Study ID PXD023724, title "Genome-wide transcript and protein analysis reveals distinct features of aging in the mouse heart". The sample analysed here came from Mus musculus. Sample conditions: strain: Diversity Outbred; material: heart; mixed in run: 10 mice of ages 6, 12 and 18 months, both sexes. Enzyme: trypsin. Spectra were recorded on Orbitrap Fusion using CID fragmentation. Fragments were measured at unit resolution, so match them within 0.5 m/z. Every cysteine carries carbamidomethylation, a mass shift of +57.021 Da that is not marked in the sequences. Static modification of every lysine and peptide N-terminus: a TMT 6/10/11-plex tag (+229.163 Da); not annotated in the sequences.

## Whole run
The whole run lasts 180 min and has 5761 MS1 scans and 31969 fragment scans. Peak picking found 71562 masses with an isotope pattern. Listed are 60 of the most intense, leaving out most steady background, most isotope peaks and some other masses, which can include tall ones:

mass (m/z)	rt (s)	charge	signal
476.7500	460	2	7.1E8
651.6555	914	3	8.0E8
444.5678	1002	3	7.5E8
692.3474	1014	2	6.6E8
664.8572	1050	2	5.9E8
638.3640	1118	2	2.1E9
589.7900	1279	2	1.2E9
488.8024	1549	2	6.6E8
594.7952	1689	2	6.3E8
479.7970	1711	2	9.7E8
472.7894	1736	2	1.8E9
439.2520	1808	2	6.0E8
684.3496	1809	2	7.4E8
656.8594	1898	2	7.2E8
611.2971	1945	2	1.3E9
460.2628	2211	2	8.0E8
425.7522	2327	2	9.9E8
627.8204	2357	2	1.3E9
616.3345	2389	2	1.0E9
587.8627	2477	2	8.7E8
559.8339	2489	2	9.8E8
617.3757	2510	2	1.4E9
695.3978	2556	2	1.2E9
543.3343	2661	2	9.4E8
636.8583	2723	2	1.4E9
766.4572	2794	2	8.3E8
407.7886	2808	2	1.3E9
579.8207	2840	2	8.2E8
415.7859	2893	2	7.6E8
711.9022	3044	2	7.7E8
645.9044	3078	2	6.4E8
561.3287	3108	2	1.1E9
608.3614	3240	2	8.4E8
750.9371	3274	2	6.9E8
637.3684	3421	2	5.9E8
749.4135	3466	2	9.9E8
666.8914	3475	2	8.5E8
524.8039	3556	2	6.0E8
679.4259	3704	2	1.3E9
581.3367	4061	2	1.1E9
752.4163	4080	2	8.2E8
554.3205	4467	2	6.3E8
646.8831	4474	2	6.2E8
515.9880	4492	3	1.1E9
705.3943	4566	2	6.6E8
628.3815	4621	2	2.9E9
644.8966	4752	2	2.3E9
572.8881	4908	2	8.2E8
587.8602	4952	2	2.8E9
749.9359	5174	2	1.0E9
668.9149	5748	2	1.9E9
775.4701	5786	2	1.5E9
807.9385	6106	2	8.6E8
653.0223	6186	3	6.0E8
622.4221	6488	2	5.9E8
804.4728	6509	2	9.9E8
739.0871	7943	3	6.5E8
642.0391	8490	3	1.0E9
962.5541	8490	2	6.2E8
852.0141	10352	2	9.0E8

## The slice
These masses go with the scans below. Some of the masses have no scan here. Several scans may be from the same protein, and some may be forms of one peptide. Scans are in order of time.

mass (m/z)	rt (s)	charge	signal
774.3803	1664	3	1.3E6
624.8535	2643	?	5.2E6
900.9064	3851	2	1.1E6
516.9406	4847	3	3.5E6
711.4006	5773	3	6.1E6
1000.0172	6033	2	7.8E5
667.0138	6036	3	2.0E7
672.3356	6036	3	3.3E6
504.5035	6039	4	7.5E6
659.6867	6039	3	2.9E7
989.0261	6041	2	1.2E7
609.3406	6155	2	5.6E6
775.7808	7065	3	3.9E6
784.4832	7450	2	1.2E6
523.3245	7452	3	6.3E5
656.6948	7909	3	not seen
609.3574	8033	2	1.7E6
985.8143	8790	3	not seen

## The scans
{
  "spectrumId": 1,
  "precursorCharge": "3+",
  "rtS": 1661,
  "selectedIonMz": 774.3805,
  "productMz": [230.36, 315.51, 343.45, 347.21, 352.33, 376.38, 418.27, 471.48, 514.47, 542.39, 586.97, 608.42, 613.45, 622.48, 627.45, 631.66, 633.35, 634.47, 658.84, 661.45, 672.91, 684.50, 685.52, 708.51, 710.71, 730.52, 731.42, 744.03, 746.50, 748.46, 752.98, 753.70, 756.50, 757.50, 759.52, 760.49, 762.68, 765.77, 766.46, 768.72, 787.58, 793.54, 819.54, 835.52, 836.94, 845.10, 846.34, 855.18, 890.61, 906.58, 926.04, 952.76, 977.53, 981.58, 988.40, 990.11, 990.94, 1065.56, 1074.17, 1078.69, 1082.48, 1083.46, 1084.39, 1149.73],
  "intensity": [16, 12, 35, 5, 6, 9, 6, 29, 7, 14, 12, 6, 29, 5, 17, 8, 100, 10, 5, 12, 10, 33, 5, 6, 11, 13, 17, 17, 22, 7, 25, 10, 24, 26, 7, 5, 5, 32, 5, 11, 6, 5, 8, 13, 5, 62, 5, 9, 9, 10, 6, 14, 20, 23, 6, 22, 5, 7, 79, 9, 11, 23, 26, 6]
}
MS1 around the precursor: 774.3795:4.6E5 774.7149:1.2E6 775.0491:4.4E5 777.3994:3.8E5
Ions assigned: none
Possible identities: unknown

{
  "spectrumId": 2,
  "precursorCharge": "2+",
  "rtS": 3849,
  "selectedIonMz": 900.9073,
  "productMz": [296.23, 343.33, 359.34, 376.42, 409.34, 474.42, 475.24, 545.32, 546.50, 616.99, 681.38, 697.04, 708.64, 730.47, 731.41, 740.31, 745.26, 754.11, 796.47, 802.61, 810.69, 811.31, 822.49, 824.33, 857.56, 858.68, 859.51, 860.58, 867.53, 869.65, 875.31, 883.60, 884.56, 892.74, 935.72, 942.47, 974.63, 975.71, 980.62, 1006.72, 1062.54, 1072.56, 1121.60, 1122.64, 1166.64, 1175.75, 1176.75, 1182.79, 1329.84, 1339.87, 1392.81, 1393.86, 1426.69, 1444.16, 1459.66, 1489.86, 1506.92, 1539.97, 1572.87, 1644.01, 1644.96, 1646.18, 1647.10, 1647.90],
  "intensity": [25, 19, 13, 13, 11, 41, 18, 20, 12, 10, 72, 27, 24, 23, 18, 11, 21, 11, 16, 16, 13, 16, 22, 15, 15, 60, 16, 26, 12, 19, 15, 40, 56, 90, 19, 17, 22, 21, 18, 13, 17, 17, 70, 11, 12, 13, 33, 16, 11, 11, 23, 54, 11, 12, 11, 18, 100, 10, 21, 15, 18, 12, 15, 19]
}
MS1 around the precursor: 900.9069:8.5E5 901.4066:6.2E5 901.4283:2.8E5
Ions assigned:
m/z 296.23: y2 +NY
m/z 409.34: y3 +I
m/z 740.31: y6 +NGC
m/z 942.47: y8 +DS
m/z 343.33: b1 +L
m/z 474.42: b2 +M
m/z 545.32: b3 +A
m/z 730.47: b5 +GQ
m/z 859.51: b6 +E
m/z 974.63: b7 +D
m/z 1175.75: b9 +SN
m/z 1392.81: b11 +GC
Possible identities: {"LMAGQEDSNGCINY": 0.99}
From: Myosin light chain 3 (Myl3, P09542)

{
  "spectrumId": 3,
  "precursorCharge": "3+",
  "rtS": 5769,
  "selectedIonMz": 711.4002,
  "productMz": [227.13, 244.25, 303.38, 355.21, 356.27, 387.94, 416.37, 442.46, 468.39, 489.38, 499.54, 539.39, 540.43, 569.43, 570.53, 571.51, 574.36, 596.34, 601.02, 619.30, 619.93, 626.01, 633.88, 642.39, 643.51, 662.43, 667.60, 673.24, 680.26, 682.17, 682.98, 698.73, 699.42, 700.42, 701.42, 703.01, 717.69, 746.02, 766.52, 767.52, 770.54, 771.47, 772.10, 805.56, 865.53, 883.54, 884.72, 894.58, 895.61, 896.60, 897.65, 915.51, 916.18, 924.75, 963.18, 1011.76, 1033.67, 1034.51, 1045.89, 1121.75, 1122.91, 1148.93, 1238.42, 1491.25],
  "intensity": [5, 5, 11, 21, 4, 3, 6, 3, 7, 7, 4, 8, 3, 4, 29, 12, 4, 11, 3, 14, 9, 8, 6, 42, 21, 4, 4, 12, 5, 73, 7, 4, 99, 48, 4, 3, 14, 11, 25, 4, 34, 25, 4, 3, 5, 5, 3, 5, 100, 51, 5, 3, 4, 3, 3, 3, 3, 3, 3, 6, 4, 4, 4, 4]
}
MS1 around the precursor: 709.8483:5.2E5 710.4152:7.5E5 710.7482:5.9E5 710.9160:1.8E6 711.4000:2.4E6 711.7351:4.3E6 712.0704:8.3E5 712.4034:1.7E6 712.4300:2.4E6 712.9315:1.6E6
Ions assigned:
m/z 303.38: y2 +QR
m/z 416.37: y3 +L
m/z 642.39: y5 +PE
m/z 699.42: y6 +G
m/z 770.54: y7 +A
m/z 883.54: y8 +L
m/z 442.46: y8^2+
m/z 1011.76: y9 +Q
m/z 619.30: y11^2+ +PE
m/z 499.54: b3 +VVA
m/z 570.53: b4 +A
m/z 667.60: b5 +P
m/z 766.52: b6 +V
m/z 895.61: b7 +E
m/z 1121.75: b9 +PE
m/z 682.17: b11^2+ +QL
m/z 717.69: b12^2+ +A
m/z 746.02: b13^2+ +G
m/z 915.51: b16^2+ +PEL
m/z 865.53: y8-H2O
m/z 673.24: b11-H2O^2+
m/z 571.51: b4 isotope
m/z 643.51: y5 isotope
m/z 700.42: y6 isotope
m/z 767.52: b6 isotope
m/z 884.72: y8 isotope
m/z 896.60: b7 isotope
m/z 1122.91: b9 isotope
Possible identities: {"VVAAPVEPEQLAGPELQR": 0.99}
From: Peptide deformylase, mitochondrial (Pdf, S4R2K0)

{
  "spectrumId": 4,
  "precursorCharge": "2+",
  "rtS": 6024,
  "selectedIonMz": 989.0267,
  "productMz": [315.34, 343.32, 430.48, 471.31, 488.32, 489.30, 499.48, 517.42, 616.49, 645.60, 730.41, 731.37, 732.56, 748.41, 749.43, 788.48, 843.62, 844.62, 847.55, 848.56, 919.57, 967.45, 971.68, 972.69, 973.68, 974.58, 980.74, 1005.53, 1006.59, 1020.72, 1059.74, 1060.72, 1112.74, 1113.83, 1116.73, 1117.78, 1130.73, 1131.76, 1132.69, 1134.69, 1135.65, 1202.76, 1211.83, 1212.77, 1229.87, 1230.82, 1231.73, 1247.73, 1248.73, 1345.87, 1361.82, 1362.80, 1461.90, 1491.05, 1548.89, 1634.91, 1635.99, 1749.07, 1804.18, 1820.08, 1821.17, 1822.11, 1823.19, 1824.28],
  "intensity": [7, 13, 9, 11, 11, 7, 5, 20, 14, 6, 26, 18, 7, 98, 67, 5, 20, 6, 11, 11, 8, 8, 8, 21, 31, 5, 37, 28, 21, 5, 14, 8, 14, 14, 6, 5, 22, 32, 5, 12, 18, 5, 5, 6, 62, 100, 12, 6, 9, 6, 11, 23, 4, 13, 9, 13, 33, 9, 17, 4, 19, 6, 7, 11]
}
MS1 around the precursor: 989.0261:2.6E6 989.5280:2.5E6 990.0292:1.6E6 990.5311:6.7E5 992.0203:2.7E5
Ions assigned:
m/z 488.32: y4
m/z 748.41: y6 +PY
m/z 847.55: y7 +V
m/z 1005.53: y9 +SA
m/z 1134.69: y10 +E
m/z 1247.73: y11 +L
m/z 1361.82: y12 +N
m/z 1634.91: y15 +SSV
m/z 343.32: b1 +L
m/z 430.48: b2 +S
m/z 517.42: b3 +S
m/z 616.49: b4 +V
m/z 843.62: b6 +NL
m/z 972.69: b7 +E
m/z 1059.74: b8 +S
m/z 1130.73: b9 +A
m/z 1229.87: b10 +V
m/z 471.31: y4-NH3
m/z 1116.73: y10-H2O
m/z 499.48: b3-H2O
m/z 1112.74: b9-H2O
m/z 1211.83: b10-H2O
m/z 1212.77: b10-NH3
m/z 315.34: a1
m/z 1461.90: a12
m/z 730.41: y6-H2O or b5
m/z 844.62: b6 isotope
m/z 1006.59: y9 isotope
m/z 1060.72: b8 isotope
m/z 1117.78: y10-H2O isotope
Possible identities: {"LSSVNLESAVPYPTDR": 0.99}
From: Laminin subunit alpha-2 (Lama2, Q60675)

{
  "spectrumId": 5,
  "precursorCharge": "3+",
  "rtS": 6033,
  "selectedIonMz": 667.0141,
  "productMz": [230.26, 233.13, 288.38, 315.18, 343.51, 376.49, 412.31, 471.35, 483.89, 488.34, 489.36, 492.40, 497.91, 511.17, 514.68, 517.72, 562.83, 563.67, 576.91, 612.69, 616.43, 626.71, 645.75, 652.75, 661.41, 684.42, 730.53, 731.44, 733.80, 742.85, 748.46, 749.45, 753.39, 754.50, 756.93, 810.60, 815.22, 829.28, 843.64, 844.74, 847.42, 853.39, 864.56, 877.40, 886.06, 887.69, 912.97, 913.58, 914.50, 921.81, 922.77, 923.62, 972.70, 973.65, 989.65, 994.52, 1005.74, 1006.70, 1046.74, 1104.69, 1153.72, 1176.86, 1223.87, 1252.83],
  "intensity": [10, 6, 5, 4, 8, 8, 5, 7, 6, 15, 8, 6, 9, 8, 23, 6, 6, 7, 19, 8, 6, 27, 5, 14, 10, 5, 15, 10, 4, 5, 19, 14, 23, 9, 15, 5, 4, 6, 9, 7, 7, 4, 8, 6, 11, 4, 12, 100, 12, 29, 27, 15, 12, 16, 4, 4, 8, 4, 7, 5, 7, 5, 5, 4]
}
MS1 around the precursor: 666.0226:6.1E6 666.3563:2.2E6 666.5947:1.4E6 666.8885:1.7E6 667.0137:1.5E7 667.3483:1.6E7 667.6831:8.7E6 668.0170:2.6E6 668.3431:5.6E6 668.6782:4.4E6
Against scan 4, this peptide measures about 21.98 Da heavier. The peaks in common include that scan's b1, b4, b6, y4, y6, y7 and y9. Moved by the same mass: scan 4's b7 to 994.52.
Ions assigned:
m/z 488.34: y4
m/z 748.46: y6 +PY
m/z 847.42: y7 +V
m/z 1005.74: y9 +SA
m/z 343.51: b1 +L
m/z 616.43: b4 +SSV
m/z 730.53: b5 +N
m/z 843.64: b6 +L
m/z 994.52: b7 +E[+21.9819]
m/z 497.91: b7^2+
m/z 576.91: b9^2+ +SA
m/z 912.97: b15^2+
m/z 471.35: y4-NH3
m/z 412.31: b2-H2O
m/z 626.71: b10^2+ or y11-H2O^2+
m/z 661.41: p-H2O^3+
m/z 1006.70: y9 isotope
Possible identities: {"LSSVNLESAVPYPTDR plus a sodium ion in place of a proton (+21.982 Da), site not determined": 0.90}
From: Laminin subunit alpha-2 (Lama2, Q60675)

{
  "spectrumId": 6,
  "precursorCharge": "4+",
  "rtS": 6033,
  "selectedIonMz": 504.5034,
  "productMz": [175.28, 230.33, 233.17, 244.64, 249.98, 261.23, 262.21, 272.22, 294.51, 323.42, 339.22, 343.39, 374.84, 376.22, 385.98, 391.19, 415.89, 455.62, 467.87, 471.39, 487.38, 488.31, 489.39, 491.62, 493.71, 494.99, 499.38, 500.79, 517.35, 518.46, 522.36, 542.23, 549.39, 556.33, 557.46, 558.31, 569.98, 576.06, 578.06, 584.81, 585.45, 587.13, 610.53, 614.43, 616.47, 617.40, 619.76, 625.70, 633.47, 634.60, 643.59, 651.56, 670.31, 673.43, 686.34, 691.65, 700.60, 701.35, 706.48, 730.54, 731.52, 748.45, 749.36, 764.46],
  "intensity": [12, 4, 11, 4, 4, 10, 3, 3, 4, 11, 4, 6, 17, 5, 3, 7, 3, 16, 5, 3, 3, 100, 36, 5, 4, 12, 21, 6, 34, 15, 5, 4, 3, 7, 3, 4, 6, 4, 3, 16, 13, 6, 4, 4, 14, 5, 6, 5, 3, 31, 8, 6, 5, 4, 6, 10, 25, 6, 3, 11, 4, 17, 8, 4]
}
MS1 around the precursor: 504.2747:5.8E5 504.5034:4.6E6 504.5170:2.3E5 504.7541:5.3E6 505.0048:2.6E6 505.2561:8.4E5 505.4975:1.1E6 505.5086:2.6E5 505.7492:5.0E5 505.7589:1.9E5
Relative to scan 4, the neutral mass is about 37.95 Da heavier. Shared peaks include scan 4's b1, b3, b4, y4 and y6.
Ions assigned:
m/z 175.28: y1 +R
m/z 391.19: y3 +TD
m/z 488.31: y4 +P
m/z 748.45: y6 +PY
m/z 374.84: y6^2+
m/z 643.59: y11^2+
m/z 700.60: y12^2+ +N
m/z 343.39: b1 +L
m/z 517.35: b3 +SS
m/z 616.47: b4 +V
m/z 730.54: b5 +N
m/z 549.39: b8^2+ +LE[+37.9469]S
m/z 584.81: b9^2+ +A
m/z 634.60: b10^2+ +V
m/z 764.46: b12^2+ +PY
m/z 272.22: y2-H2O
m/z 499.38: b3-H2O
m/z 518.46: b3 isotope
m/z 617.40: b4 isotope
m/z 731.52: b5 isotope
m/z 749.36: y6 isotope
Possible identities: {"LSSVNLESAVPYPTDR with a calcium ion in place of two protons (+37.947 Da) (unlocalised)": 0.90}
From: Laminin subunit alpha-2 (Lama2, Q60675)

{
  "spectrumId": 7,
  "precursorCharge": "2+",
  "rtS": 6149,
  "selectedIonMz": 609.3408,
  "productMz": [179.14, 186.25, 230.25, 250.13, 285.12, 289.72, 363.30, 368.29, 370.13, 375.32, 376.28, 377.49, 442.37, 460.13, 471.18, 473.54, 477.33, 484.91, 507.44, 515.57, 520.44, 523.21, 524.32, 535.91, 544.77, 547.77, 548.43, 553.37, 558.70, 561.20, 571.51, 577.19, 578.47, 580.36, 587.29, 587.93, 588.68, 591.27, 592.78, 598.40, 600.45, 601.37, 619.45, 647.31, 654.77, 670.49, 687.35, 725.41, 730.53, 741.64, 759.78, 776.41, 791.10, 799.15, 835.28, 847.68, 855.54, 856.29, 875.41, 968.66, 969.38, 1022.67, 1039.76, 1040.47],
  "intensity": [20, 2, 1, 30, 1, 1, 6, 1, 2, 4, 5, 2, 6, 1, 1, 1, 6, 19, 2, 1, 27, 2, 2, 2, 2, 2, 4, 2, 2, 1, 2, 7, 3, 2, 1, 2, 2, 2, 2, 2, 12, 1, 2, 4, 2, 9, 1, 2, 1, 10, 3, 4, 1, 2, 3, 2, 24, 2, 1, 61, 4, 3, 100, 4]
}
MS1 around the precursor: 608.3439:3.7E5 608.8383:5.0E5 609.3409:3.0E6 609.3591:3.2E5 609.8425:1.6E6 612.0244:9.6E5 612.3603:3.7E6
Ions assigned:
m/z 179.14: y1 +C
m/z 250.13: y2 +A
m/z 363.30: y3 +L
m/z 477.33: y4 +N
m/z 548.43: y5 +A
m/z 647.31: y6 +V
m/z 776.41: y7 +E
m/z 442.37: b2 +LV
m/z 670.49: b4 +EV
m/z 741.64: b5 +A
m/z 855.54: b6 +N
m/z 968.66: b7 +L
m/z 1039.76: b8 +A
m/z 553.37: b3-H2O
m/z 1022.67: b8-NH3
m/z 600.45: p-H2O^2+
Possible identities: {"LVEVANLAC": 0.99}
From: Catenin alpha-3 (Ctnna3, Q65CL1) (or a close relative)

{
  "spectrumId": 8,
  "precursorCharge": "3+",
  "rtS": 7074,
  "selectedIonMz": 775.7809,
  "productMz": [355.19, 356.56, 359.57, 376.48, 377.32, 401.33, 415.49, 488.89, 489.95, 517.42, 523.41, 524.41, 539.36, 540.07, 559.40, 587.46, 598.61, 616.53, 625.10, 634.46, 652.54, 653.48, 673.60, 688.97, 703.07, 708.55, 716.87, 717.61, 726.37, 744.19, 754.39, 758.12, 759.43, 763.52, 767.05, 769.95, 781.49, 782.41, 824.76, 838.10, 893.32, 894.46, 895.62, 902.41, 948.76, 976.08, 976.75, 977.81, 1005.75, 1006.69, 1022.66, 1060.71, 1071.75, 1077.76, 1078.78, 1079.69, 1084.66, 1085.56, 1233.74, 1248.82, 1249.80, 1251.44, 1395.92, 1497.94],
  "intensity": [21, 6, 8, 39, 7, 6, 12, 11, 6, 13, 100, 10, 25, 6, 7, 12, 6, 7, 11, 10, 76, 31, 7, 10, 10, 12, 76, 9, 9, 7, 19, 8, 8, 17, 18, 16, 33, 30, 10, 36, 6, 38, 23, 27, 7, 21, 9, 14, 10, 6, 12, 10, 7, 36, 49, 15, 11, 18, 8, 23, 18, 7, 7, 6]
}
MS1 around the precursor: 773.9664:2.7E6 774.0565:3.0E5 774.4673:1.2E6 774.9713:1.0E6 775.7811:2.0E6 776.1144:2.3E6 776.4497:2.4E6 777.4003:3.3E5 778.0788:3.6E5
Ions assigned:
m/z 376.48: y1 +K
m/z 523.41: y2 +F
m/z 781.49: y4 +EE
m/z 894.46: y5 +I
m/z 1022.66: y6 +Q
m/z 1248.82: y8 +PE
m/z 625.10: y8^2+
m/z 587.46: b1 +K
m/z 415.49: b3^2+ +IE
m/z 976.75: b4 +F
m/z 488.89: b4^2+
m/z 1077.76: b5 +T
m/z 539.36: b5^2+
m/z 716.87: b8^2+ +PEQ
m/z 902.41: b11^2+ +IEE
m/z 634.46: y3-H2O
m/z 763.52: y4-H2O
m/z 1060.71: b5-NH3
m/z 893.32: b11-H2O^2+
m/z 559.40: a1
m/z 948.76: a4
m/z 652.54: y3 or b7^2+
m/z 769.95: p-H2O^3+
m/z 377.32: y1 isotope
m/z 524.41: y2 isotope
m/z 895.62: y5 isotope
m/z 1249.80: y8 isotope
Possible identities: {"KIEFTPEQIEEFK": 0.99}
From: Myosin light chain 3 (Myl3, P09542)

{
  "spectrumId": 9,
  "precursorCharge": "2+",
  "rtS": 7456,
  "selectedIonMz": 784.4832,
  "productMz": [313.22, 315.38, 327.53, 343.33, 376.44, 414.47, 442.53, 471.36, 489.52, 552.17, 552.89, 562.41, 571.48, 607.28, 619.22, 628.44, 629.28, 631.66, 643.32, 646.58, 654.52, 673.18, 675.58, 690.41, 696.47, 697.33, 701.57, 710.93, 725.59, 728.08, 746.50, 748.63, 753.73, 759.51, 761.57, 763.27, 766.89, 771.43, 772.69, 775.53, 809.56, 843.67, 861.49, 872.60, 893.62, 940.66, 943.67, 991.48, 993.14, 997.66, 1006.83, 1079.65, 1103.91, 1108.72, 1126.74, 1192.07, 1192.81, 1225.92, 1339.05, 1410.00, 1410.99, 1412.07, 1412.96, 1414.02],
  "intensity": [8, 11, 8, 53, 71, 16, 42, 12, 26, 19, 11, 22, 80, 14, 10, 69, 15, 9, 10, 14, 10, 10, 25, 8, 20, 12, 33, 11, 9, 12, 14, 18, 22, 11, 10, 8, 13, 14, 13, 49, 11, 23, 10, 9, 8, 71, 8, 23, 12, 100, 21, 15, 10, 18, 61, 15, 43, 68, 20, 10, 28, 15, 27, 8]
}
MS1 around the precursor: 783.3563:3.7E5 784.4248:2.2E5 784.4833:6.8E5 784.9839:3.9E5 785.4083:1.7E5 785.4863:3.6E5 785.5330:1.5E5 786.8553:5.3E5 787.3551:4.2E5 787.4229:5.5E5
Ions assigned:
m/z 376.44: y1 +K
m/z 562.41: y2 +W
m/z 675.58: y3 +L
m/z 746.50: y4 +A
m/z 843.67: y5 +P
m/z 940.66: y6 +P
m/z 997.66: y7 +G
m/z 1126.74: y8 +E
m/z 1225.92: y9 +V
m/z 343.33: b1 +L
m/z 442.53: b2 +V
m/z 571.48: b3 +E
m/z 628.44: b4 +G
m/z 725.59: b5 +P
m/z 893.62: b7 +PA
m/z 1006.83: b8 +L
m/z 1192.81: b9 +W
m/z 1108.72: y8-H2O
m/z 315.38: a1
m/z 414.47: a2
m/z 775.53: p-H2O^2+
m/z 629.28: b4 isotope
Possible identities: {"LVEGPPALWK": 0.99}
From: D-ribitol-5-phosphate cytidylyltransferase (Crppa, Q5RJG7)

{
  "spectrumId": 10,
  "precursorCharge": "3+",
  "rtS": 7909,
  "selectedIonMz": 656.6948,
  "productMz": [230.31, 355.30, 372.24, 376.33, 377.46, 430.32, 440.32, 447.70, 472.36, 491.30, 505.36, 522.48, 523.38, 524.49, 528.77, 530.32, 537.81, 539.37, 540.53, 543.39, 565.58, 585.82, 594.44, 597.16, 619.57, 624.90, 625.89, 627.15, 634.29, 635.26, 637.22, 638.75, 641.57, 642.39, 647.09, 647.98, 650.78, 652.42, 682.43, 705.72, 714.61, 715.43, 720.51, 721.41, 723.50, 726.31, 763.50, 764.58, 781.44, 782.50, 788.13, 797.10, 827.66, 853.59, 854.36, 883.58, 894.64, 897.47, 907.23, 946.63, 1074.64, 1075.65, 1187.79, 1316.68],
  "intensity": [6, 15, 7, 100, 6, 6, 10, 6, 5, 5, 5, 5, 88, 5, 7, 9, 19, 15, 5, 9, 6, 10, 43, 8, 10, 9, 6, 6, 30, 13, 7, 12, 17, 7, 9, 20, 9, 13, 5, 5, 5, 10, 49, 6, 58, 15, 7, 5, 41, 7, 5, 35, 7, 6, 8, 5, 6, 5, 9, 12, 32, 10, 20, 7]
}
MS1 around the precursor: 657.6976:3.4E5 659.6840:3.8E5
Relative to scan 8, the neutral mass is about 357.26 Da lighter. Shared peaks include scan 8's y1, y2, y4, y5 and y8^2+. Moved by the same mass, divided by the ion's charge: that scan's b4 to 619.57 (b3 here), b5 to 720.51 (b4 here), b8^2+ to 537.81 (b7^2+ here), b11^2+ to 723.50 (b10^2+ here).
Ions assigned:
m/z 376.33: y1 +K
m/z 523.38: y2 +F
m/z 652.42: y3 +E
m/z 781.44: y4 +E
m/z 894.64: y5 +I
m/z 624.90: y8^2+ +PEQ
m/z 472.36: b2 +IE
m/z 619.57: b3 +F
m/z 720.51: b4 +T
m/z 946.63: b6 +PE
m/z 1074.64: b7 +Q
m/z 537.81: b7^2+
m/z 1187.79: b8 +I
m/z 594.44: b8^2+
m/z 1316.68: b9 +E
m/z 723.50: b10^2+ +E
m/z 797.10: b11^2+ +F
m/z 505.36: y2-H2O
m/z 763.50: y4-H2O
m/z 714.61: b10-H2O^2+
m/z 788.13: b11-H2O^2+
m/z 650.78: p-H2O^3+
m/z 377.46: y1 isotope
m/z 524.49: y2 isotope
m/z 721.41: b4 isotope
m/z 782.50: y4 isotope
m/z 1075.65: b7 isotope
Possible identities: {"IEFTPEQIEEFK": 0.99}
From: Myosin light chain 3 (Myl3, P09542)

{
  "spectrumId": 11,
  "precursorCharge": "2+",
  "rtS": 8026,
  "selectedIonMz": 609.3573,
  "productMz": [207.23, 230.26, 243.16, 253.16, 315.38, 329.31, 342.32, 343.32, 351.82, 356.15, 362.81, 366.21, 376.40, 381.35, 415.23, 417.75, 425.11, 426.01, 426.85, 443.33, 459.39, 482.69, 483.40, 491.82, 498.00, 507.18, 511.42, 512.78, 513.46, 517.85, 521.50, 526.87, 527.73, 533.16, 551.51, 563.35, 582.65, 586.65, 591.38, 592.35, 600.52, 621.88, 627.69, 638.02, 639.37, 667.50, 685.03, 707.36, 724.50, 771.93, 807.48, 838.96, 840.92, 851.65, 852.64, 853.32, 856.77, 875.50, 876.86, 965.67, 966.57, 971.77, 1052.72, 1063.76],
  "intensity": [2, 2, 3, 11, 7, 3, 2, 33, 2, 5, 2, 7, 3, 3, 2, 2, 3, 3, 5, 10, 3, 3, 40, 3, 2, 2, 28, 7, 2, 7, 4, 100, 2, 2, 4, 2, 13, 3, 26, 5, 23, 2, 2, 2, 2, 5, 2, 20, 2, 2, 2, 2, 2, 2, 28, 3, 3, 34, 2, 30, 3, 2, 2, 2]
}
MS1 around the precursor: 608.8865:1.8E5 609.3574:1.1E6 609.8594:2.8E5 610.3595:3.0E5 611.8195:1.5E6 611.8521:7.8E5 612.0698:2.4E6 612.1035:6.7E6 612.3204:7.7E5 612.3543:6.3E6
Ions assigned:
m/z 253.16: y2 +SF
m/z 366.21: y3 +L
m/z 707.36: y7
m/z 875.50: y9 +PA
m/z 343.32: b1 +L
m/z 511.42: b3 +PA
m/z 667.50: b5 +VG
m/z 724.50: b6 +G
m/z 852.64: b7 +Q
m/z 965.67: b8 +L
m/z 1052.72: b9 +S
m/z 591.38: y6-NH3
m/z 315.38: a1
m/z 483.40: a3
m/z 600.52: p-H2O^2+
m/z 592.35: y6-NH3 isotope
m/z 966.57: b8 isotope
Possible identities: {"LPAVGGQLSF": 0.99}
From: Laminin subunit alpha-2 (Lama2, Q60675)

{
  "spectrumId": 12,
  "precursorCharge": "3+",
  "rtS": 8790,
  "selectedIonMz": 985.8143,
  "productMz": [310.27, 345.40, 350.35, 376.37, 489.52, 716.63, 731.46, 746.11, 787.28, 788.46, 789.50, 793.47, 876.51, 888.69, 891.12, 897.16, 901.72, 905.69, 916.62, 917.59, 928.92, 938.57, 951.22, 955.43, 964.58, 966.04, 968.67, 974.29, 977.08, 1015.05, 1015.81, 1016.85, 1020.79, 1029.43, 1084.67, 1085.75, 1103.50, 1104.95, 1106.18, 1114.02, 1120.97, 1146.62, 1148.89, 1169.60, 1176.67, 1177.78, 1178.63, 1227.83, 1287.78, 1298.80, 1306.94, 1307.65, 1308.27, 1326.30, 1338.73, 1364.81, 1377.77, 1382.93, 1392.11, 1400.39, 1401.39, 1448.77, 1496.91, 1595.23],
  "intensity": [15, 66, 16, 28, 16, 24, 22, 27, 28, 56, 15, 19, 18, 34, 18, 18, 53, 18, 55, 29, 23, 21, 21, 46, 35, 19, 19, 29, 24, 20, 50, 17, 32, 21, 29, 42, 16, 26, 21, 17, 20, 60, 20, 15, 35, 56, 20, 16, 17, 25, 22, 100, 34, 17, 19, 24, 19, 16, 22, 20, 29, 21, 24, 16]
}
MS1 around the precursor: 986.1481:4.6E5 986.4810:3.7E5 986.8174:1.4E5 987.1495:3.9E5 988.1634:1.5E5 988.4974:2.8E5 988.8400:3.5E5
Ions assigned: none
Possible identities: no confident match

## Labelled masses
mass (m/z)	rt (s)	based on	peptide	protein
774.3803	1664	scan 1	unassigned	-
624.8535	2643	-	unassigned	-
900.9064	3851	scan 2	LMAGQEDSNGCINY	Myl3
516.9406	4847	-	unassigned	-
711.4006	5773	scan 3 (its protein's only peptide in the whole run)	VVAAPVEPEQLAGPELQR	Pdf (rests on one peptide)
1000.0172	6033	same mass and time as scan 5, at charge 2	LSSVNLESAVPYPTDR with a sodium ion in place of a proton (+21.982 Da); the site is not settled	Lama2
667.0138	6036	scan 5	LSSVNLESAVPYPTDR and a sodium ion in place of a proton (+21.982 Da), position not fixed by the fragments	Lama2
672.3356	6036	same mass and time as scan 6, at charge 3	LSSVNLESAVPYPTDR, carrying a calcium ion in place of two protons (+37.947 Da) at an undetermined site	Lama2
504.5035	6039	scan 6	LSSVNLESAVPYPTDR with a calcium ion in place of two protons (+37.947 Da); the site is not settled	Lama2
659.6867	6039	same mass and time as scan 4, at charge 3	LSSVNLESAVPYPTDR	Lama2
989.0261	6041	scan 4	LSSVNLESAVPYPTDR	Lama2
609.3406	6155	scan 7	LVEVANLAC	Ctnna3 (or a close relative)
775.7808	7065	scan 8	KIEFTPEQIEEFK	Myl3
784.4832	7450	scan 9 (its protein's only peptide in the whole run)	LVEGPPALWK	Crppa (rests on one peptide)
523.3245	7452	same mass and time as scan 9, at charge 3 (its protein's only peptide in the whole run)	LVEGPPALWK	Crppa (rests on one peptide)
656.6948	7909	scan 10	IEFTPEQIEEFK	Myl3
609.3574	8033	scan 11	LPAVGGQLSF	Lama2
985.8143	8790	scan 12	unassigned	-

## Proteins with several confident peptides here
- Scans 2, 8 and 10: 3 peptides of Myosin light chain 3 (Myl3, P09542). These scans cover residues 52-64 and 181-194 of its 204 residues.
- Scans 4, 5, 6 and 11: 2 peptides of Laminin subunit alpha-2 (Lama2, Q60675). These scans cover residues 591-600 and 696-711 of its 3118 residues.